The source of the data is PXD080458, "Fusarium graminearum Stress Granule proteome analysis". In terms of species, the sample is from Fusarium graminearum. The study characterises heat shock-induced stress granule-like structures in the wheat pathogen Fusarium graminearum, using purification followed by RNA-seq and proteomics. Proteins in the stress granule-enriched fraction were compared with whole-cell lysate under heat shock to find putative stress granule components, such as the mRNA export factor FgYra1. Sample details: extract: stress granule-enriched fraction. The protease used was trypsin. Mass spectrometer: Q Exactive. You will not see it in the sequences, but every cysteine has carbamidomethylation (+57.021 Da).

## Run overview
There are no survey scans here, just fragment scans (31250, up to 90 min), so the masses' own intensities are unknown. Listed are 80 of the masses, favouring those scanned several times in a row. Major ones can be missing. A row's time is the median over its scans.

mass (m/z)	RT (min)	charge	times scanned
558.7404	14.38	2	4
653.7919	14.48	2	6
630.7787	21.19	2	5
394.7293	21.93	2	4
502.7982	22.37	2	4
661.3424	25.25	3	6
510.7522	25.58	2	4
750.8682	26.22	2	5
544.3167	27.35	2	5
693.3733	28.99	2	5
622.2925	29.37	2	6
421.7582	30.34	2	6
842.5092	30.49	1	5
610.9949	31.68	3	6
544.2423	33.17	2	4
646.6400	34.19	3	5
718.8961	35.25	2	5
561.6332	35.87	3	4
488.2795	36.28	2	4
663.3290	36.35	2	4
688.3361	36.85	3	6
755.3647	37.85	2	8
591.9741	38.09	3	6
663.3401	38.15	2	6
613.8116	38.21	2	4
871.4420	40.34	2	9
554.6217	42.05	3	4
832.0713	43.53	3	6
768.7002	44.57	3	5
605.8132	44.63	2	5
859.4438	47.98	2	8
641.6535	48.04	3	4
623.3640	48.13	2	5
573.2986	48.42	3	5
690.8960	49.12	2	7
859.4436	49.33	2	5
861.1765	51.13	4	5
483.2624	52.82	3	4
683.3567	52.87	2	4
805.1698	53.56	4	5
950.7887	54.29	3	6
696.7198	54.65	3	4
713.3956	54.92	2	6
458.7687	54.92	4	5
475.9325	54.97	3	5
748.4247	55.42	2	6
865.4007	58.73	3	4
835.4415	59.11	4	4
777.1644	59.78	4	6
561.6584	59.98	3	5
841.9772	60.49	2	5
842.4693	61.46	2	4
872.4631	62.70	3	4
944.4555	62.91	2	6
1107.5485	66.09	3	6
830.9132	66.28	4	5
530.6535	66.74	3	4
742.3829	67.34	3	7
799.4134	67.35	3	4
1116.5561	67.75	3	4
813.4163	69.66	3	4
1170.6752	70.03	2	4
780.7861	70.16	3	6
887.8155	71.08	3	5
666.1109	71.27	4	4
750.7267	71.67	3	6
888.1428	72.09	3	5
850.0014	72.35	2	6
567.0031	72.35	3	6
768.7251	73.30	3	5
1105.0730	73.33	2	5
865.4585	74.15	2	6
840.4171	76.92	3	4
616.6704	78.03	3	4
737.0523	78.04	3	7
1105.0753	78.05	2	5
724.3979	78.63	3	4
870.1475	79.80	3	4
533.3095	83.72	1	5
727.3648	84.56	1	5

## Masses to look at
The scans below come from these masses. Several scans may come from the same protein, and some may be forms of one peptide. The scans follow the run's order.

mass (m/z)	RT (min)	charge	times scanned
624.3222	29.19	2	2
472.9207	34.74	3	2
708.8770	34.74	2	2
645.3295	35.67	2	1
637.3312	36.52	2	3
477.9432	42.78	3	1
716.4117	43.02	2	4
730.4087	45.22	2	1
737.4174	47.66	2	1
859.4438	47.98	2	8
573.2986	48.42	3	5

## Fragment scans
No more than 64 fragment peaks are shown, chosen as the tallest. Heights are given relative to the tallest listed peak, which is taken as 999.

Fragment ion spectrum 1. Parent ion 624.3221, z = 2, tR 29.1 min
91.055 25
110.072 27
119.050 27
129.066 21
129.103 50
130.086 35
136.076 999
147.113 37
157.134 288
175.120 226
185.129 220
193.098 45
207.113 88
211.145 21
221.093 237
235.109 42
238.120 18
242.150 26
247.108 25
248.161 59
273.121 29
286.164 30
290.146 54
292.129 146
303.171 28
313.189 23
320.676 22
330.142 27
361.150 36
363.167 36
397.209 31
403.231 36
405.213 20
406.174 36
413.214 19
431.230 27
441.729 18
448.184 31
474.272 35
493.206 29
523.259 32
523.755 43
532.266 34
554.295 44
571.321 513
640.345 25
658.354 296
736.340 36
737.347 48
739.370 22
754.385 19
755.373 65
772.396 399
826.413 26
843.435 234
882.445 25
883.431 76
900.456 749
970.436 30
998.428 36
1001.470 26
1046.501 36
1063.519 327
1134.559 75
Proposed peptide: LAYGANSPALDR, probability 99%
Assignments: 129.07 = int GA | 136.08 = imm. Y | 157.13 = a2 | 175.12 = y1 | 185.13 = b2 | 193.10 = int YG-CO | 207.11 = int AY-CO | 221.09 = int YG | 235.11 = int AY | 273.12 = y2-NH3 | 290.15 = y2 | 292.13 = int AYG | 320.68 = y6-H2O^2 | 330.14 = int GANS | 363.17 = int AYGA | 397.21 = int PALD | 403.23 = y3 | 405.21 = b4 | 406.17 = int YGAN | 413.21 = y8-H2O^2 | 441.73 = y9-H2O^2 | 474.27 = y4 | 523.26 = y10-H2O^2 | 523.76 = y10-NH3^2 | 532.27 = y10^2 | 554.30 = y5-NH3 | 571.32 = y5 | 640.35 = y6-H2O | 658.35 = y6 | 754.39 = y7-H2O | 755.37 = y7-NH3 | 772.40 = y7 | 826.41 = y8-NH3 | 843.44 = y8 | 882.45 = y9-H2O | 883.43 = y9-NH3 | 900.46 = y9 | 1046.50 = y10-NH3 | 1063.52 = y10 | 1134.56 = y11

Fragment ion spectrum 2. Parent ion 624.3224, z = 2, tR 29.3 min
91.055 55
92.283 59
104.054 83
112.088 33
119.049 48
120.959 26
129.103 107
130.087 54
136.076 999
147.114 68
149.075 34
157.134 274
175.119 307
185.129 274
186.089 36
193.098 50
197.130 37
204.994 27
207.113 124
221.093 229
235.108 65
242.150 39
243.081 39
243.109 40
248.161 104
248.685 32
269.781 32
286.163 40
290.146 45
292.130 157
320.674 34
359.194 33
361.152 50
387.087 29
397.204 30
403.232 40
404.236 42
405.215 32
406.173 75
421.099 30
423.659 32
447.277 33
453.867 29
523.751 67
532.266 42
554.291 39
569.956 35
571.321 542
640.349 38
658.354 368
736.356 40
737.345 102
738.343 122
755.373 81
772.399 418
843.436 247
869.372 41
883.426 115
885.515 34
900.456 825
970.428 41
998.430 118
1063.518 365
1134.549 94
The same precursor as scan 1 and at about the same time. The peaks in common include scan 1's y5, y6, y7, y8, y9, y10, y10^2 and y11.
Proposed peptide: LAYGANSPALDR, probability 99%
Assignments: 112.09 = imm. R-NH3 | 136.08 = imm. Y | 157.13 = a2 | 175.12 = y1 | 185.13 = b2 | 186.09 = int AN | 193.10 = int YG-CO | 207.11 = int AY-CO | 221.09 = int YG | 235.11 = int AY | 243.11 = int GAN | 290.15 = y2 | 292.13 = int AYG | 320.67 = y6-H2O^2 | 403.23 = y3 | 405.22 = b4 | 406.17 = int YGAN | 523.75 = y10-NH3^2 | 532.27 = y10^2 | 554.29 = y5-NH3 | 571.32 = y5 | 640.35 = y6-H2O | 658.35 = y6 | 755.37 = y7-NH3 | 772.40 = y7 | 843.44 = y8 | 883.43 = y9-NH3 | 900.46 = y9 | 1063.52 = y10 | 1134.55 = y11

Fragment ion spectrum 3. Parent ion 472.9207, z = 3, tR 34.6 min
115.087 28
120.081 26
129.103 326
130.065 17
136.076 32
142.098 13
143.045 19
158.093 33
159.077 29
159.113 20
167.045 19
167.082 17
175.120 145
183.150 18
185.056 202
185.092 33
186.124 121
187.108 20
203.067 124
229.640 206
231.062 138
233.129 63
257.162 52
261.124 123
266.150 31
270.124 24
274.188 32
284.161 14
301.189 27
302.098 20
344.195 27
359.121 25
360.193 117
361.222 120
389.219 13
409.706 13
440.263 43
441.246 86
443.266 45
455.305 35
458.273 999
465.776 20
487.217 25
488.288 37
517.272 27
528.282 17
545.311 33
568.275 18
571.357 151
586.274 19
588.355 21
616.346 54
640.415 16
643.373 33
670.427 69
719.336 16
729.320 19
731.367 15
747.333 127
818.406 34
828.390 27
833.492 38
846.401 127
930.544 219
Proposed peptide: DDAGKPYVLPSVR, probability 99%
Assignments: 136.08 = imm. Y | 158.09 = y1-NH3 | 159.11 = int SV-CO | 167.08 = int PS-H2O | 175.12 = y1 | 185.09 = int PS | 186.12 = int GK | 187.11 = int SV | 203.07 = a2 | 229.64 = y4^2 | 231.06 = b2 | 233.13 = int PY-CO | 257.16 = y2-NH3 | 261.12 = int PY | 266.15 = int PSV-H2O | 274.19 = y2 | 284.16 = int PSV | 302.10 = b3 | 344.20 = y3-NH3 | 359.12 = b4 | 360.19 = int PYV | 361.22 = y3 | 389.22 = int KPY | 440.26 = y4-H2O | 441.25 = y4-NH3 | 458.27 = y4 | 465.78 = y8^2 | 487.22 = b5 | 488.29 = int KPYV | 571.36 = y5 | 670.43 = y6 | 719.34 = a7 | 729.32 = b7-H2O | 747.33 = b7 | 818.41 = a8 | 828.39 = b8-H2O | 833.49 = y7 | 846.40 = b8 | 930.54 = y8

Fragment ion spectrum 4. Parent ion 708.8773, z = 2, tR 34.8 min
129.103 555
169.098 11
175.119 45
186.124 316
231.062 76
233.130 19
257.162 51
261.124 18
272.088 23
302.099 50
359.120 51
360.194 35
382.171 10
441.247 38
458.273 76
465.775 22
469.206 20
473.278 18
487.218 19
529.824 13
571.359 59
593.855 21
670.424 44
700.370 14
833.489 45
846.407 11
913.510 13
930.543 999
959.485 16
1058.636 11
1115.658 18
Same neutral mass as scan 3, in a different charge state and at about the same time. The peaks in common include that scan's b8, y1, y4, y5, y6, y7, y8 and y8^2.
Proposed peptide: DDAGKPYVLPSVR, probability 99%
Assignments: 175.12 = y1 | 186.12 = int GK | 231.06 = b2 | 233.13 = int PY-CO | 257.16 = y2-NH3 | 261.12 = int PY | 302.10 = b3 | 359.12 = b4 | 360.19 = int PYV | 441.25 = y4-NH3 | 458.27 = y4 | 465.78 = y8^2 | 469.21 = b5-H2O | 473.28 = int PYVL | 487.22 = b5 | 529.82 = y9^2 | 571.36 = y5 | 593.86 = y11^2 | 670.42 = y6 | 700.37 = prec-NH3^2 | 833.49 = y7 | 846.41 = b8 | 913.51 = y8-NH3 | 930.54 = y8 | 959.49 = b9 | 1058.64 = y9 | 1115.66 = y10

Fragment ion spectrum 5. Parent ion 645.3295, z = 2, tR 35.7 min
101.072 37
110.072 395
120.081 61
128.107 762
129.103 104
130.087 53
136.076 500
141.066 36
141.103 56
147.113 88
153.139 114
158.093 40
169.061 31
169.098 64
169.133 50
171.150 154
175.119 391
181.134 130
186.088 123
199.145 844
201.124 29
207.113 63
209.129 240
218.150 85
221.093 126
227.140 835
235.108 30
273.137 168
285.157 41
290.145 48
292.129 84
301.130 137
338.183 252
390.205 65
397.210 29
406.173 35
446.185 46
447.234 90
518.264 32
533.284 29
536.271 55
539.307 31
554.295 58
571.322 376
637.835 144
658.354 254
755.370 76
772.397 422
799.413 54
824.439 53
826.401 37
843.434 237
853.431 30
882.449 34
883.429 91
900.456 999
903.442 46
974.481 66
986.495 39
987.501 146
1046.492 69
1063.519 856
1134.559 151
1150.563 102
Compared with scan 2, this peptide measures about 42.01 Da heavier. Recurring here: scan 2's y2, y5, y6, y7, y8, y9, y10 and y11. Moved by the same mass: scan 2's b2 to 227.14.
Proposed peptide: [Acetyl]-LAYGANSPALDR, probability 85%
Assignments: 128.11 = a1 | 136.08 = imm. Y | 141.10 = int PA-CO | 158.09 = y1-NH3 | 169.10 = int PA | 175.12 = y1 | 186.09 = int AN | 199.15 = a2 | 207.11 = int AY-CO | 209.13 = b2-H2O | 221.09 = int YG | 227.14 = b2 | 235.11 = int AY | 290.15 = y2 | 292.13 = int AYG | 390.21 = b3 | 397.21 = int PALD | 406.17 = int YGAN | 518.26 = b5 | 554.30 = y5-NH3 | 571.32 = y5 | 658.35 = y6 | 755.37 = y7-NH3 | 772.40 = y7 | 826.40 = y8-NH3 | 843.43 = y8 | 882.45 = y9-H2O | 883.43 = y9-NH3 | 900.46 = y9 | 1046.49 = y10-NH3 | 1063.52 = y10 | 1134.56 = y11

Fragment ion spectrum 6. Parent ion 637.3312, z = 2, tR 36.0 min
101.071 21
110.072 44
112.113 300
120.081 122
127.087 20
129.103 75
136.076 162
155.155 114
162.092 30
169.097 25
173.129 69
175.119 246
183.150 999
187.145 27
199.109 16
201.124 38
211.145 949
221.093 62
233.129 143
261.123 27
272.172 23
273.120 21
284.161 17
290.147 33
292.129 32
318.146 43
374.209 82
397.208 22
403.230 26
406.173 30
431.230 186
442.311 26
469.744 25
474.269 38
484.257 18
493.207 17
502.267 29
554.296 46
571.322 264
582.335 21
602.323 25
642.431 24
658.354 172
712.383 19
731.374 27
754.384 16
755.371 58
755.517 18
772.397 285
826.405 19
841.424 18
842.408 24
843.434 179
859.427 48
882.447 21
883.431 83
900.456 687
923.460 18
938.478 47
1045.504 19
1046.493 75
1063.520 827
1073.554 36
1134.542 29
Against scan 2, the neutral mass is about 26.02 Da heavier. Recurring here: scan 2's y2, y3, y5, y6, y7, y8, y9 and y10. Shifted by that mass: that scan's b2 to 211.15, b4 to 431.23.
Proposed peptide: [Delta:H(2)C(2)]-LAYGANSPALDR, probability 85%
Assignments: 112.11 = a1 | 136.08 = imm. Y | 169.10 = int PA | 175.12 = y1 | 183.15 = a2 | 211.15 = b2 | 221.09 = int YG | 273.12 = y2-NH3 | 290.15 = y2 | 292.13 = int AYG | 374.21 = b3 | 397.21 = int PALD | 403.23 = y3 | 406.17 = int YGAN | 431.23 = b4 | 474.27 = y4 | 484.26 = b5-H2O | 502.27 = b5 | 554.30 = y5-NH3 | 571.32 = y5 | 658.35 = y6 | 754.38 = y7-H2O | 755.37 = y7-NH3 | 772.40 = y7 | 826.41 = y8-NH3 | 843.43 = y8 | 882.45 = y9-H2O | 883.43 = y9-NH3 | 900.46 = y9 | 1045.50 = y10-H2O | 1046.49 = y10-NH3 | 1063.52 = y10

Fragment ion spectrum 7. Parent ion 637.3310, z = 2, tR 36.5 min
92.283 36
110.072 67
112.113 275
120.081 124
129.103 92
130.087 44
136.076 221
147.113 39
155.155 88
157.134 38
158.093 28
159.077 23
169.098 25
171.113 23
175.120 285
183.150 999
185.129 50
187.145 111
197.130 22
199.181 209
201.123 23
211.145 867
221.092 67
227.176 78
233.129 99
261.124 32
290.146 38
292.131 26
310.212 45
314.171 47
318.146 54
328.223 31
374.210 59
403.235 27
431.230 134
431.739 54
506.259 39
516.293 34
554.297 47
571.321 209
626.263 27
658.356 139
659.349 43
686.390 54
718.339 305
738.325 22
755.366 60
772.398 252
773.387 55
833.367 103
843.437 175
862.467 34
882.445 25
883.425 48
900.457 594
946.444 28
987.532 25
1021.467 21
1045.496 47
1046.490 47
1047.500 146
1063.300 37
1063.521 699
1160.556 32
The same precursor as scan 6. The peaks in common include scan 6's y2, y3, y5, y6, y7, y8, y9 and y10.
Proposed peptide: [Delta:H(2)C(2)]-LAYGANSPALDR, probability 85%
Assignments: 112.11 = a1 | 136.08 = imm. Y | 157.13 = int AL-CO | 158.09 = y1-NH3 | 169.10 = int PA | 175.12 = y1 | 183.15 = a2 | 185.13 = int AL | 211.15 = b2 | 221.09 = int YG | 290.15 = y2 | 292.13 = int AYG | 374.21 = b3 | 403.24 = y3 | 431.23 = b4 | 554.30 = y5-NH3 | 571.32 = y5 | 658.36 = y6 | 755.37 = y7-NH3 | 772.40 = y7 | 843.44 = y8 | 882.45 = y9-H2O | 883.43 = y9-NH3 | 900.46 = y9 | 1046.49 = y10-NH3 | 1063.52 = y10

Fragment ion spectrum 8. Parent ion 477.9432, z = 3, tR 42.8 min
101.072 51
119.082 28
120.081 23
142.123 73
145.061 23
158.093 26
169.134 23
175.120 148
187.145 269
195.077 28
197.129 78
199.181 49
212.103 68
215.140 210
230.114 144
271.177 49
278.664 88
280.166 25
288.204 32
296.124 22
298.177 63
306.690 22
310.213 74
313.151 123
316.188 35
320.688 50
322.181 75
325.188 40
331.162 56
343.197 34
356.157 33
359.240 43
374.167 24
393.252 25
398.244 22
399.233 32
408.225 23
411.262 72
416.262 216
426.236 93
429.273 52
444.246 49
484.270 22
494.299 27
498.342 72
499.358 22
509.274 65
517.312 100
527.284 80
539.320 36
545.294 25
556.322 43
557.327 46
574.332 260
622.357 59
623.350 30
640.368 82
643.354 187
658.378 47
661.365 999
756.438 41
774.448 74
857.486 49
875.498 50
Proposed peptide: ITITQTISGTGALR, probability 99%
Assignments: 101.07 = imm. Q | 145.06 = int SG | 158.09 = y1-NH3 | 175.12 = y1 | 187.15 = a2 | 197.13 = b2-H2O | 212.10 = int TQ-H2O | 215.14 = b2 | 230.11 = int TQ | 271.18 = y2-NH3 | 278.66 = y6-H2O^2 | 288.20 = y2 | 298.18 = int TIT-H2O | 310.21 = b3-H2O | 313.15 = int TQT-H2O | 316.19 = int TIT | 322.18 = y7-H2O^2 | 325.19 = int ITQ-H2O | 331.16 = int TQT | 343.20 = int ITQ | 359.24 = y3 | 399.23 = y4-NH3 | 411.26 = b4-H2O | 416.26 = y4 | 429.27 = b4 | 444.25 = int TITQ | 517.31 = y5 | 539.32 = b5-H2O | 556.32 = y6-H2O | 557.33 = b5 | 574.33 = y6 | 640.37 = b6-H2O | 643.35 = y7-H2O | 658.38 = b6 | 661.37 = y7 | 756.44 = y8-H2O | 774.45 = y8 | 857.49 = y9-H2O | 875.50 = y9

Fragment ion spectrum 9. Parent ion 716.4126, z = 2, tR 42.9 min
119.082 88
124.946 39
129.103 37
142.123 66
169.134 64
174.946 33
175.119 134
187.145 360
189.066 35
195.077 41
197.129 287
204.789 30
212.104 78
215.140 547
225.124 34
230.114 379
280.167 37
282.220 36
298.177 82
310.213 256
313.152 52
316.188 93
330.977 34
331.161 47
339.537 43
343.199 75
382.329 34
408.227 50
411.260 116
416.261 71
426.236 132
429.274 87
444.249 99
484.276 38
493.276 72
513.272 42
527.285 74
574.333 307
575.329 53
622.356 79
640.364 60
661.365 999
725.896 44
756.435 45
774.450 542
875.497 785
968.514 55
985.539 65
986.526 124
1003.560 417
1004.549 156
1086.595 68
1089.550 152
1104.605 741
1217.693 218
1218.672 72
The same neutral mass as scan 8, at another charge and at about the same time. Shared peaks include that scan's b2, b4, y1, y4, y6, y7, y8 and y9.
Proposed peptide: ITITQTISGTGALR, probability 99%
Assignments: 175.12 = y1 | 187.15 = a2 | 197.13 = b2-H2O | 212.10 = int TQ-H2O | 215.14 = b2 | 230.11 = int TQ | 298.18 = int TIT-H2O | 310.21 = b3-H2O | 313.15 = int TQT-H2O | 316.19 = int TIT | 331.16 = int TQT | 343.20 = int ITQ | 411.26 = b4-H2O | 416.26 = y4 | 429.27 = b4 | 444.25 = int TITQ | 493.28 = y10-H2O^2 | 574.33 = y6 | 640.36 = b6-H2O | 661.37 = y7 | 756.44 = y8-H2O | 774.45 = y8 | 875.50 = y9 | 985.54 = y10-H2O | 986.53 = y10-NH3 | 1003.56 = y10 | 1086.60 = y11-H2O | 1104.61 = y11 | 1217.69 = y12

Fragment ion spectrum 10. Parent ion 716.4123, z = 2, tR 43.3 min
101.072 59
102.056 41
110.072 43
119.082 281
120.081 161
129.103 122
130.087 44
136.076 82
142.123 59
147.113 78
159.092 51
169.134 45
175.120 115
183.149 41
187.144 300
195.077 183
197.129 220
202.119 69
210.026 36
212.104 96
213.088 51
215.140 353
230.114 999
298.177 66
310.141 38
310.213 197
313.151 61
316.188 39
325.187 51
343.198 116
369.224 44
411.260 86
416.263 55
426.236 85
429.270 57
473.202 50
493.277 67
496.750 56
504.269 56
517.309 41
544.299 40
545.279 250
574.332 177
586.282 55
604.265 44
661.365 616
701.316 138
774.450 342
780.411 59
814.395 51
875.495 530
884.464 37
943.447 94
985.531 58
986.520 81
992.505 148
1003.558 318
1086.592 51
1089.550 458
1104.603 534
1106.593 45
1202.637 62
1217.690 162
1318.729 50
The same precursor as scan 9 and at about the same time. Recurring here: that scan's y4, y6, y7, y8, y9, y10, y11 and y12.
Proposed peptide: ITITQTISGTGALR, probability 99%
Assignments: 101.07 = imm. Q | 175.12 = y1 | 187.14 = a2 | 197.13 = b2-H2O | 202.12 = int TQ-CO | 212.10 = int TQ-H2O | 215.14 = b2 | 230.11 = int TQ | 298.18 = int TIT-H2O | 310.21 = b3-H2O | 316.19 = int TIT | 325.19 = int ITQ-H2O | 343.20 = int ITQ | 411.26 = b4-H2O | 416.26 = y4 | 429.27 = b4 | 493.28 = y10-H2O^2 | 517.31 = y5 | 574.33 = y6 | 661.37 = y7 | 774.45 = y8 | 875.50 = y9 | 986.52 = y10-NH3 | 1003.56 = y10 | 1086.59 = y11-H2O | 1104.60 = y11 | 1217.69 = y12 | 1318.73 = y13

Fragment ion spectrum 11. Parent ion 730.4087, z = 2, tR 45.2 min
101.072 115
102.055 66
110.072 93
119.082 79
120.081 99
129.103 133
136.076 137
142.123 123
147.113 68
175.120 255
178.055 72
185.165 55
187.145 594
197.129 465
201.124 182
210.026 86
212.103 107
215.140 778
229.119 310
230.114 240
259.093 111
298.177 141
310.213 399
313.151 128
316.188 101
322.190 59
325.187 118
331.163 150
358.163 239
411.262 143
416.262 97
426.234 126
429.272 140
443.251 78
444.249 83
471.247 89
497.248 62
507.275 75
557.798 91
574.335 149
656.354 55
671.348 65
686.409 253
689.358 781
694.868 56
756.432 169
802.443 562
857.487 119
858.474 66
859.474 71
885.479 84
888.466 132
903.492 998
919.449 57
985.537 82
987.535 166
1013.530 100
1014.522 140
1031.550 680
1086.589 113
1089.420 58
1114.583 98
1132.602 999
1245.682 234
Against scan 9, this peptide measures about 27.99 Da heavier. The peaks in common include that scan's b2, b4, y1, y4 and y6. Moved by the same mass: that scan's y7 to 689.36, y8 to 802.44, y9 to 903.49, y10 to 1031.55, y11 to 1132.60.
Proposed peptide: ITITQTIS[Formyl]GTGALR, probability 90%
Assignments: 101.07 = imm. Q | 175.12 = y1 | 187.15 = a2 | 197.13 = b2-H2O | 201.12 = int IS[Formyl]-CO | 212.10 = int TQ-H2O | 215.14 = b2 | 229.12 = int IS[Formyl] | 230.11 = int TQ | 298.18 = int TIT-H2O | 310.21 = b3-H2O | 313.15 = int TQT-H2O | 316.19 = int TIT | 331.16 = int TQT | 411.26 = b4-H2O | 416.26 = y4 | 429.27 = b4 | 444.25 = int TITQ | 507.28 = y10-H2O^2 | 557.80 = y11-H2O^2 | 574.34 = y6 | 671.35 = y7-H2O | 689.36 = y7 | 802.44 = y8 | 885.48 = y9-H2O | 903.49 = y9 | 1013.53 = y10-H2O | 1014.52 = y10-NH3 | 1031.55 = y10 | 1114.58 = y11-H2O | 1132.60 = y11 | 1245.68 = y12

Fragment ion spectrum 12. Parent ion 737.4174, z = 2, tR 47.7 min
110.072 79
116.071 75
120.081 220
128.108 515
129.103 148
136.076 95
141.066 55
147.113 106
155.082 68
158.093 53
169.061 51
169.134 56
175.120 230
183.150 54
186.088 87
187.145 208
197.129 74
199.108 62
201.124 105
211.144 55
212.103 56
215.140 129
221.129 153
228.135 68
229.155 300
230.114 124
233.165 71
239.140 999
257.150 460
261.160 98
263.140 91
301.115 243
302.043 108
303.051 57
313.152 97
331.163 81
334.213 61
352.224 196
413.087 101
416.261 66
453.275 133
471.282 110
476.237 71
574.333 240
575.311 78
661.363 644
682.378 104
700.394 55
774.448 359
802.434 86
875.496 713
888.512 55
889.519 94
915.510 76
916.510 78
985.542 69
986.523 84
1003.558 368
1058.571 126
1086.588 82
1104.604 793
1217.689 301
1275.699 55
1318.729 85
Against scan 9, the neutral mass is about 42.01 Da heavier. Shared peaks include scan 9's y4, y6, y7, y8, y9, y10, y11 and y12. Shifted by that mass: scan 9's b2 to 257.15, b4 to 471.28.
Proposed peptide: [Acetyl]-ITITQTISGTGALR, probability 80%
Assignments: 128.11 = a1 | 158.09 = y1-NH3 | 175.12 = y1 | 187.15 = int TI-CO | 197.13 = int TI-H2O | 201.12 = int IS | 212.10 = int TQ-H2O | 215.14 = int TI | 229.16 = a2 | 230.11 = int TQ | 239.14 = b2-H2O | 257.15 = b2 | 313.15 = int TQT-H2O | 331.16 = int TQT | 352.22 = b3-H2O | 416.26 = y4 | 453.28 = b4-H2O | 471.28 = b4 | 574.33 = y6 | 661.36 = y7 | 682.38 = b6-H2O | 700.39 = b6 | 774.45 = y8 | 875.50 = y9 | 985.54 = y10-H2O | 986.52 = y10-NH3 | 1003.56 = y10 | 1058.57 = b10 | 1086.59 = y11-H2O | 1104.60 = y11 | 1217.69 = y12 | 1318.73 = y13

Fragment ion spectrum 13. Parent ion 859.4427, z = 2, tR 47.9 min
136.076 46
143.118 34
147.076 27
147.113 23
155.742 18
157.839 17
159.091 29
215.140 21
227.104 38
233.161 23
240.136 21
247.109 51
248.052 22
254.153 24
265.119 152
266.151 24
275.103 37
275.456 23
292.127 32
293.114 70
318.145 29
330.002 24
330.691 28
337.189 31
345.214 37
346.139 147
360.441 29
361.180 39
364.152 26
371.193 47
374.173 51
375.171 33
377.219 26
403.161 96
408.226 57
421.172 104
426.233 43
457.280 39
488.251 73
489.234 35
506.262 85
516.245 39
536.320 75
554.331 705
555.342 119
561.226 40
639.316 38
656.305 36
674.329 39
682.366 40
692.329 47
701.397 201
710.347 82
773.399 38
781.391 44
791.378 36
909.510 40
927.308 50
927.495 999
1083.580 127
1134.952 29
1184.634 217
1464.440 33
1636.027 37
Proposed peptide: EYAGITGVPEFPPAAAK, probability 99%
Assignments: 136.08 = imm. Y | 147.11 = y1 | 215.14 = int IT | 227.10 = int PE | 240.14 = int PAA | 265.12 = a2 | 266.15 = int PPA | 275.10 = b2-H2O | 293.11 = b2 | 337.19 = int PPAA | 346.14 = b3-H2O | 364.15 = b3 | 374.17 = int PEF | 403.16 = b4-H2O | 408.23 = int PPAAA | 421.17 = b4 | 457.28 = y5 | 516.25 = b5-H2O | 554.33 = y6 | 639.32 = int PEFPPA | 692.33 = b7 | 701.40 = y7 | 927.50 = y9 | 1083.58 = y11 | 1184.63 = y12

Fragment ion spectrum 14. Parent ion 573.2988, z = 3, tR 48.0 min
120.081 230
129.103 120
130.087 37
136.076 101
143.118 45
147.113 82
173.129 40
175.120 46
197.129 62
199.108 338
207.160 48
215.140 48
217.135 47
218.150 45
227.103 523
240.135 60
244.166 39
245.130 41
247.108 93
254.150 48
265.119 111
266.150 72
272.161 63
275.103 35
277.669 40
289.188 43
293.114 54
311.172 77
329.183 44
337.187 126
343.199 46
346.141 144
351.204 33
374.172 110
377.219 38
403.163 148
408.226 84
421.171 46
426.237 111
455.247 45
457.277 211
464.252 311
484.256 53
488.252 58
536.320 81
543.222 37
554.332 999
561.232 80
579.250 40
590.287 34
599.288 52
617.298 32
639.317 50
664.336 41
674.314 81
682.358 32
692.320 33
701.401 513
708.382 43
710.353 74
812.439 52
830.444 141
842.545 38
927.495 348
The same neutral mass as scan 13, in a different charge state and at about the same time. Shared peaks include that scan's b2, b4, b7, y1, y5, y6, y7 and y9.
Proposed peptide: EYAGITGVPEFPPAAAK, probability 99%
Assignments: 120.08 = imm. F | 129.10 = y1-H2O | 130.09 = y1-NH3 | 136.08 = imm. Y | 147.11 = y1 | 197.13 = int VP | 199.11 = int PE-CO | 215.14 = int IT | 217.14 = int FP-CO | 218.15 = y2 | 227.10 = int PE | 240.14 = int PAA | 245.13 = int FP | 254.15 = int GVP | 265.12 = a2 | 266.15 = int PPA | 272.16 = y3-NH3 | 275.10 = b2-H2O | 277.67 = y6^2 | 289.19 = y3 | 293.11 = b2 | 311.17 = int PAAA | 329.18 = int GITG | 337.19 = int PPAA | 343.20 = y4-NH3 | 346.14 = b3-H2O | 351.20 = y7^2 | 374.17 = int PEF | 403.16 = b4-H2O | 408.23 = int PPAAA | 421.17 = b4 | 455.25 = y9-H2O^2 | 457.28 = y5 | 464.25 = y9^2 | 554.33 = y6 | 617.30 = b6-H2O | 639.32 = int PEFPPA | 664.34 = a7 | 674.31 = b7-H2O | 692.32 = b7 | 701.40 = y7 | 812.44 = y8-H2O | 830.44 = y8 | 927.50 = y9

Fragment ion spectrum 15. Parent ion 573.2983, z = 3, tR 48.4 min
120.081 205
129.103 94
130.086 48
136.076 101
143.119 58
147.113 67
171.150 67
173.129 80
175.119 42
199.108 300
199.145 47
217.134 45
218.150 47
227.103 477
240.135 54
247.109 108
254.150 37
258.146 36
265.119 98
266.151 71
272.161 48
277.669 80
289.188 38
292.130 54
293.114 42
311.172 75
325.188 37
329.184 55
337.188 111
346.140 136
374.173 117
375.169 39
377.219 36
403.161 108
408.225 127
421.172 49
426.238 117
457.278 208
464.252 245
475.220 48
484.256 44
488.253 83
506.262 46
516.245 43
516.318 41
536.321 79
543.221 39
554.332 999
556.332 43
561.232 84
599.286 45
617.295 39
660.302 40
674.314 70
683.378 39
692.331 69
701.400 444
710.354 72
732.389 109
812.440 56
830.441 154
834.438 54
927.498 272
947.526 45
Same precursor as scan 14 and at about the same time. Recurring here: that scan's y3, y5, y6, y6^2, y7, y8, y9 and y9^2.
Proposed peptide: EYAGITGVPEFPPAAAK, probability 99%
Assignments: 120.08 = imm. F | 129.10 = y1-H2O | 130.09 = y1-NH3 | 136.08 = imm. Y | 147.11 = y1 | 199.11 = int PE-CO | 218.15 = y2 | 227.10 = int PE | 240.14 = int PAA | 254.15 = int GVP | 258.15 = int TGV | 265.12 = a2 | 266.15 = int PPA | 272.16 = y3-NH3 | 277.67 = y6^2 | 289.19 = y3 | 292.13 = int YAG | 293.11 = b2 | 311.17 = int PAAA | 329.18 = int GITG | 337.19 = int PPAA | 346.14 = b3-H2O | 374.17 = int PEF | 403.16 = b4-H2O | 408.23 = int PPAAA | 421.17 = b4 | 457.28 = y5 | 464.25 = y9^2 | 516.25 = b5-H2O | 554.33 = y6 | 617.30 = b6-H2O | 674.31 = b7-H2O | 692.33 = b7 | 701.40 = y7 | 812.44 = y8-H2O | 830.44 = y8 | 927.50 = y9

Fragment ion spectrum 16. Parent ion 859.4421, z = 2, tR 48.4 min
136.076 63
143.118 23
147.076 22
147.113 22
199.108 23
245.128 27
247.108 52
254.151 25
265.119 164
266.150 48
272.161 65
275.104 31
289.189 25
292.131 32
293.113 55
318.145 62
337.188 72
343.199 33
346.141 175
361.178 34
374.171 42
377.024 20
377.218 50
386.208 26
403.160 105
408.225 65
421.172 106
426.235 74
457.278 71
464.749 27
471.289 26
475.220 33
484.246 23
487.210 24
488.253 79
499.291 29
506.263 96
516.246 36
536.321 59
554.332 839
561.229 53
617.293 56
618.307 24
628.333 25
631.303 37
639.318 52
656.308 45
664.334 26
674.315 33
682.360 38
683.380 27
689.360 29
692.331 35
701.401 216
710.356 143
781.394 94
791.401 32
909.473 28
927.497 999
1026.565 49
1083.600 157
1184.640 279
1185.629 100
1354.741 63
The same precursor as scan 13. The peaks in common include that scan's b7, y1, y5, y6, y7, y9, y11 and y12.
Proposed peptide: EYAGITGVPEFPPAAAK, probability 99%
Assignments: 136.08 = imm. Y | 147.11 = y1 | 245.13 = int FP | 254.15 = int GVP | 265.12 = a2 | 266.15 = int PPA | 272.16 = y3-NH3 | 275.10 = b2-H2O | 289.19 = y3 | 292.13 = int YAG | 293.11 = b2 | 337.19 = int PPAA | 343.20 = y4-NH3 | 346.14 = b3-H2O | 374.17 = int PEF | 403.16 = b4-H2O | 408.23 = int PPAAA | 421.17 = b4 | 457.28 = y5 | 516.25 = b5-H2O | 554.33 = y6 | 617.29 = b6-H2O | 639.32 = int PEFPPA | 664.33 = a7 | 674.32 = b7-H2O | 692.33 = b7 | 701.40 = y7 | 791.40 = b8 | 927.50 = y9 | 1026.57 = y10 | 1083.60 = y11 | 1184.64 = y12 | 1354.74 = y14

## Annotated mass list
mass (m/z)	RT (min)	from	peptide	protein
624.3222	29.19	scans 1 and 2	LAYGANSPALDR	Aspartate aminotransferase (A0A4U9FAG3)
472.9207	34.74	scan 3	DDAGKPYVLPSVR	Aspartate aminotransferase (A0A4U9FAG3)
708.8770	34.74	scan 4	DDAGKPYVLPSVR	Aspartate aminotransferase (A0A4U9FAG3)
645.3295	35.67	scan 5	[Acetyl]-LAYGANSPALDR	Aspartate aminotransferase (A0A4U9FAG3)
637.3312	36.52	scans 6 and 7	[Delta:H(2)C(2)]-LAYGANSPALDR	Aspartate aminotransferase (A0A4U9FAG3)
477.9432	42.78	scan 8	ITITQTISGTGALR	Aspartate aminotransferase (A0A4U9FAG3)
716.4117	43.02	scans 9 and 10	ITITQTISGTGALR	Aspartate aminotransferase (A0A4U9FAG3)
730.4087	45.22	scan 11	ITITQTIS[Formyl]GTGALR	Aspartate aminotransferase (A0A4U9FAG3)
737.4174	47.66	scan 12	[Acetyl]-ITITQTISGTGALR (uncertain)	Aspartate aminotransferase (A0A4U9FAG3), if the peptide is right
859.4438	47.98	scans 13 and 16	EYAGITGVPEFPPAAAK	Aspartate aminotransferase (A0A4U9FAG3)
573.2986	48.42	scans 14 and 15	EYAGITGVPEFPPAAAK	Aspartate aminotransferase (A0A4U9FAG3)

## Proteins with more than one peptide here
- Scans 1, 2, 3, 4, 5, 6, 7, 8, 9, 10, 11, 13, 14, 15 and 16: 4 peptides of Aspartate aminotransferase (FUG_LOCUS296850, A0A4U9FAG3, Gibberella zeae). These scans cover residues 63-75 and 89-131 of its 422 residues. Scan 12 may belong here too.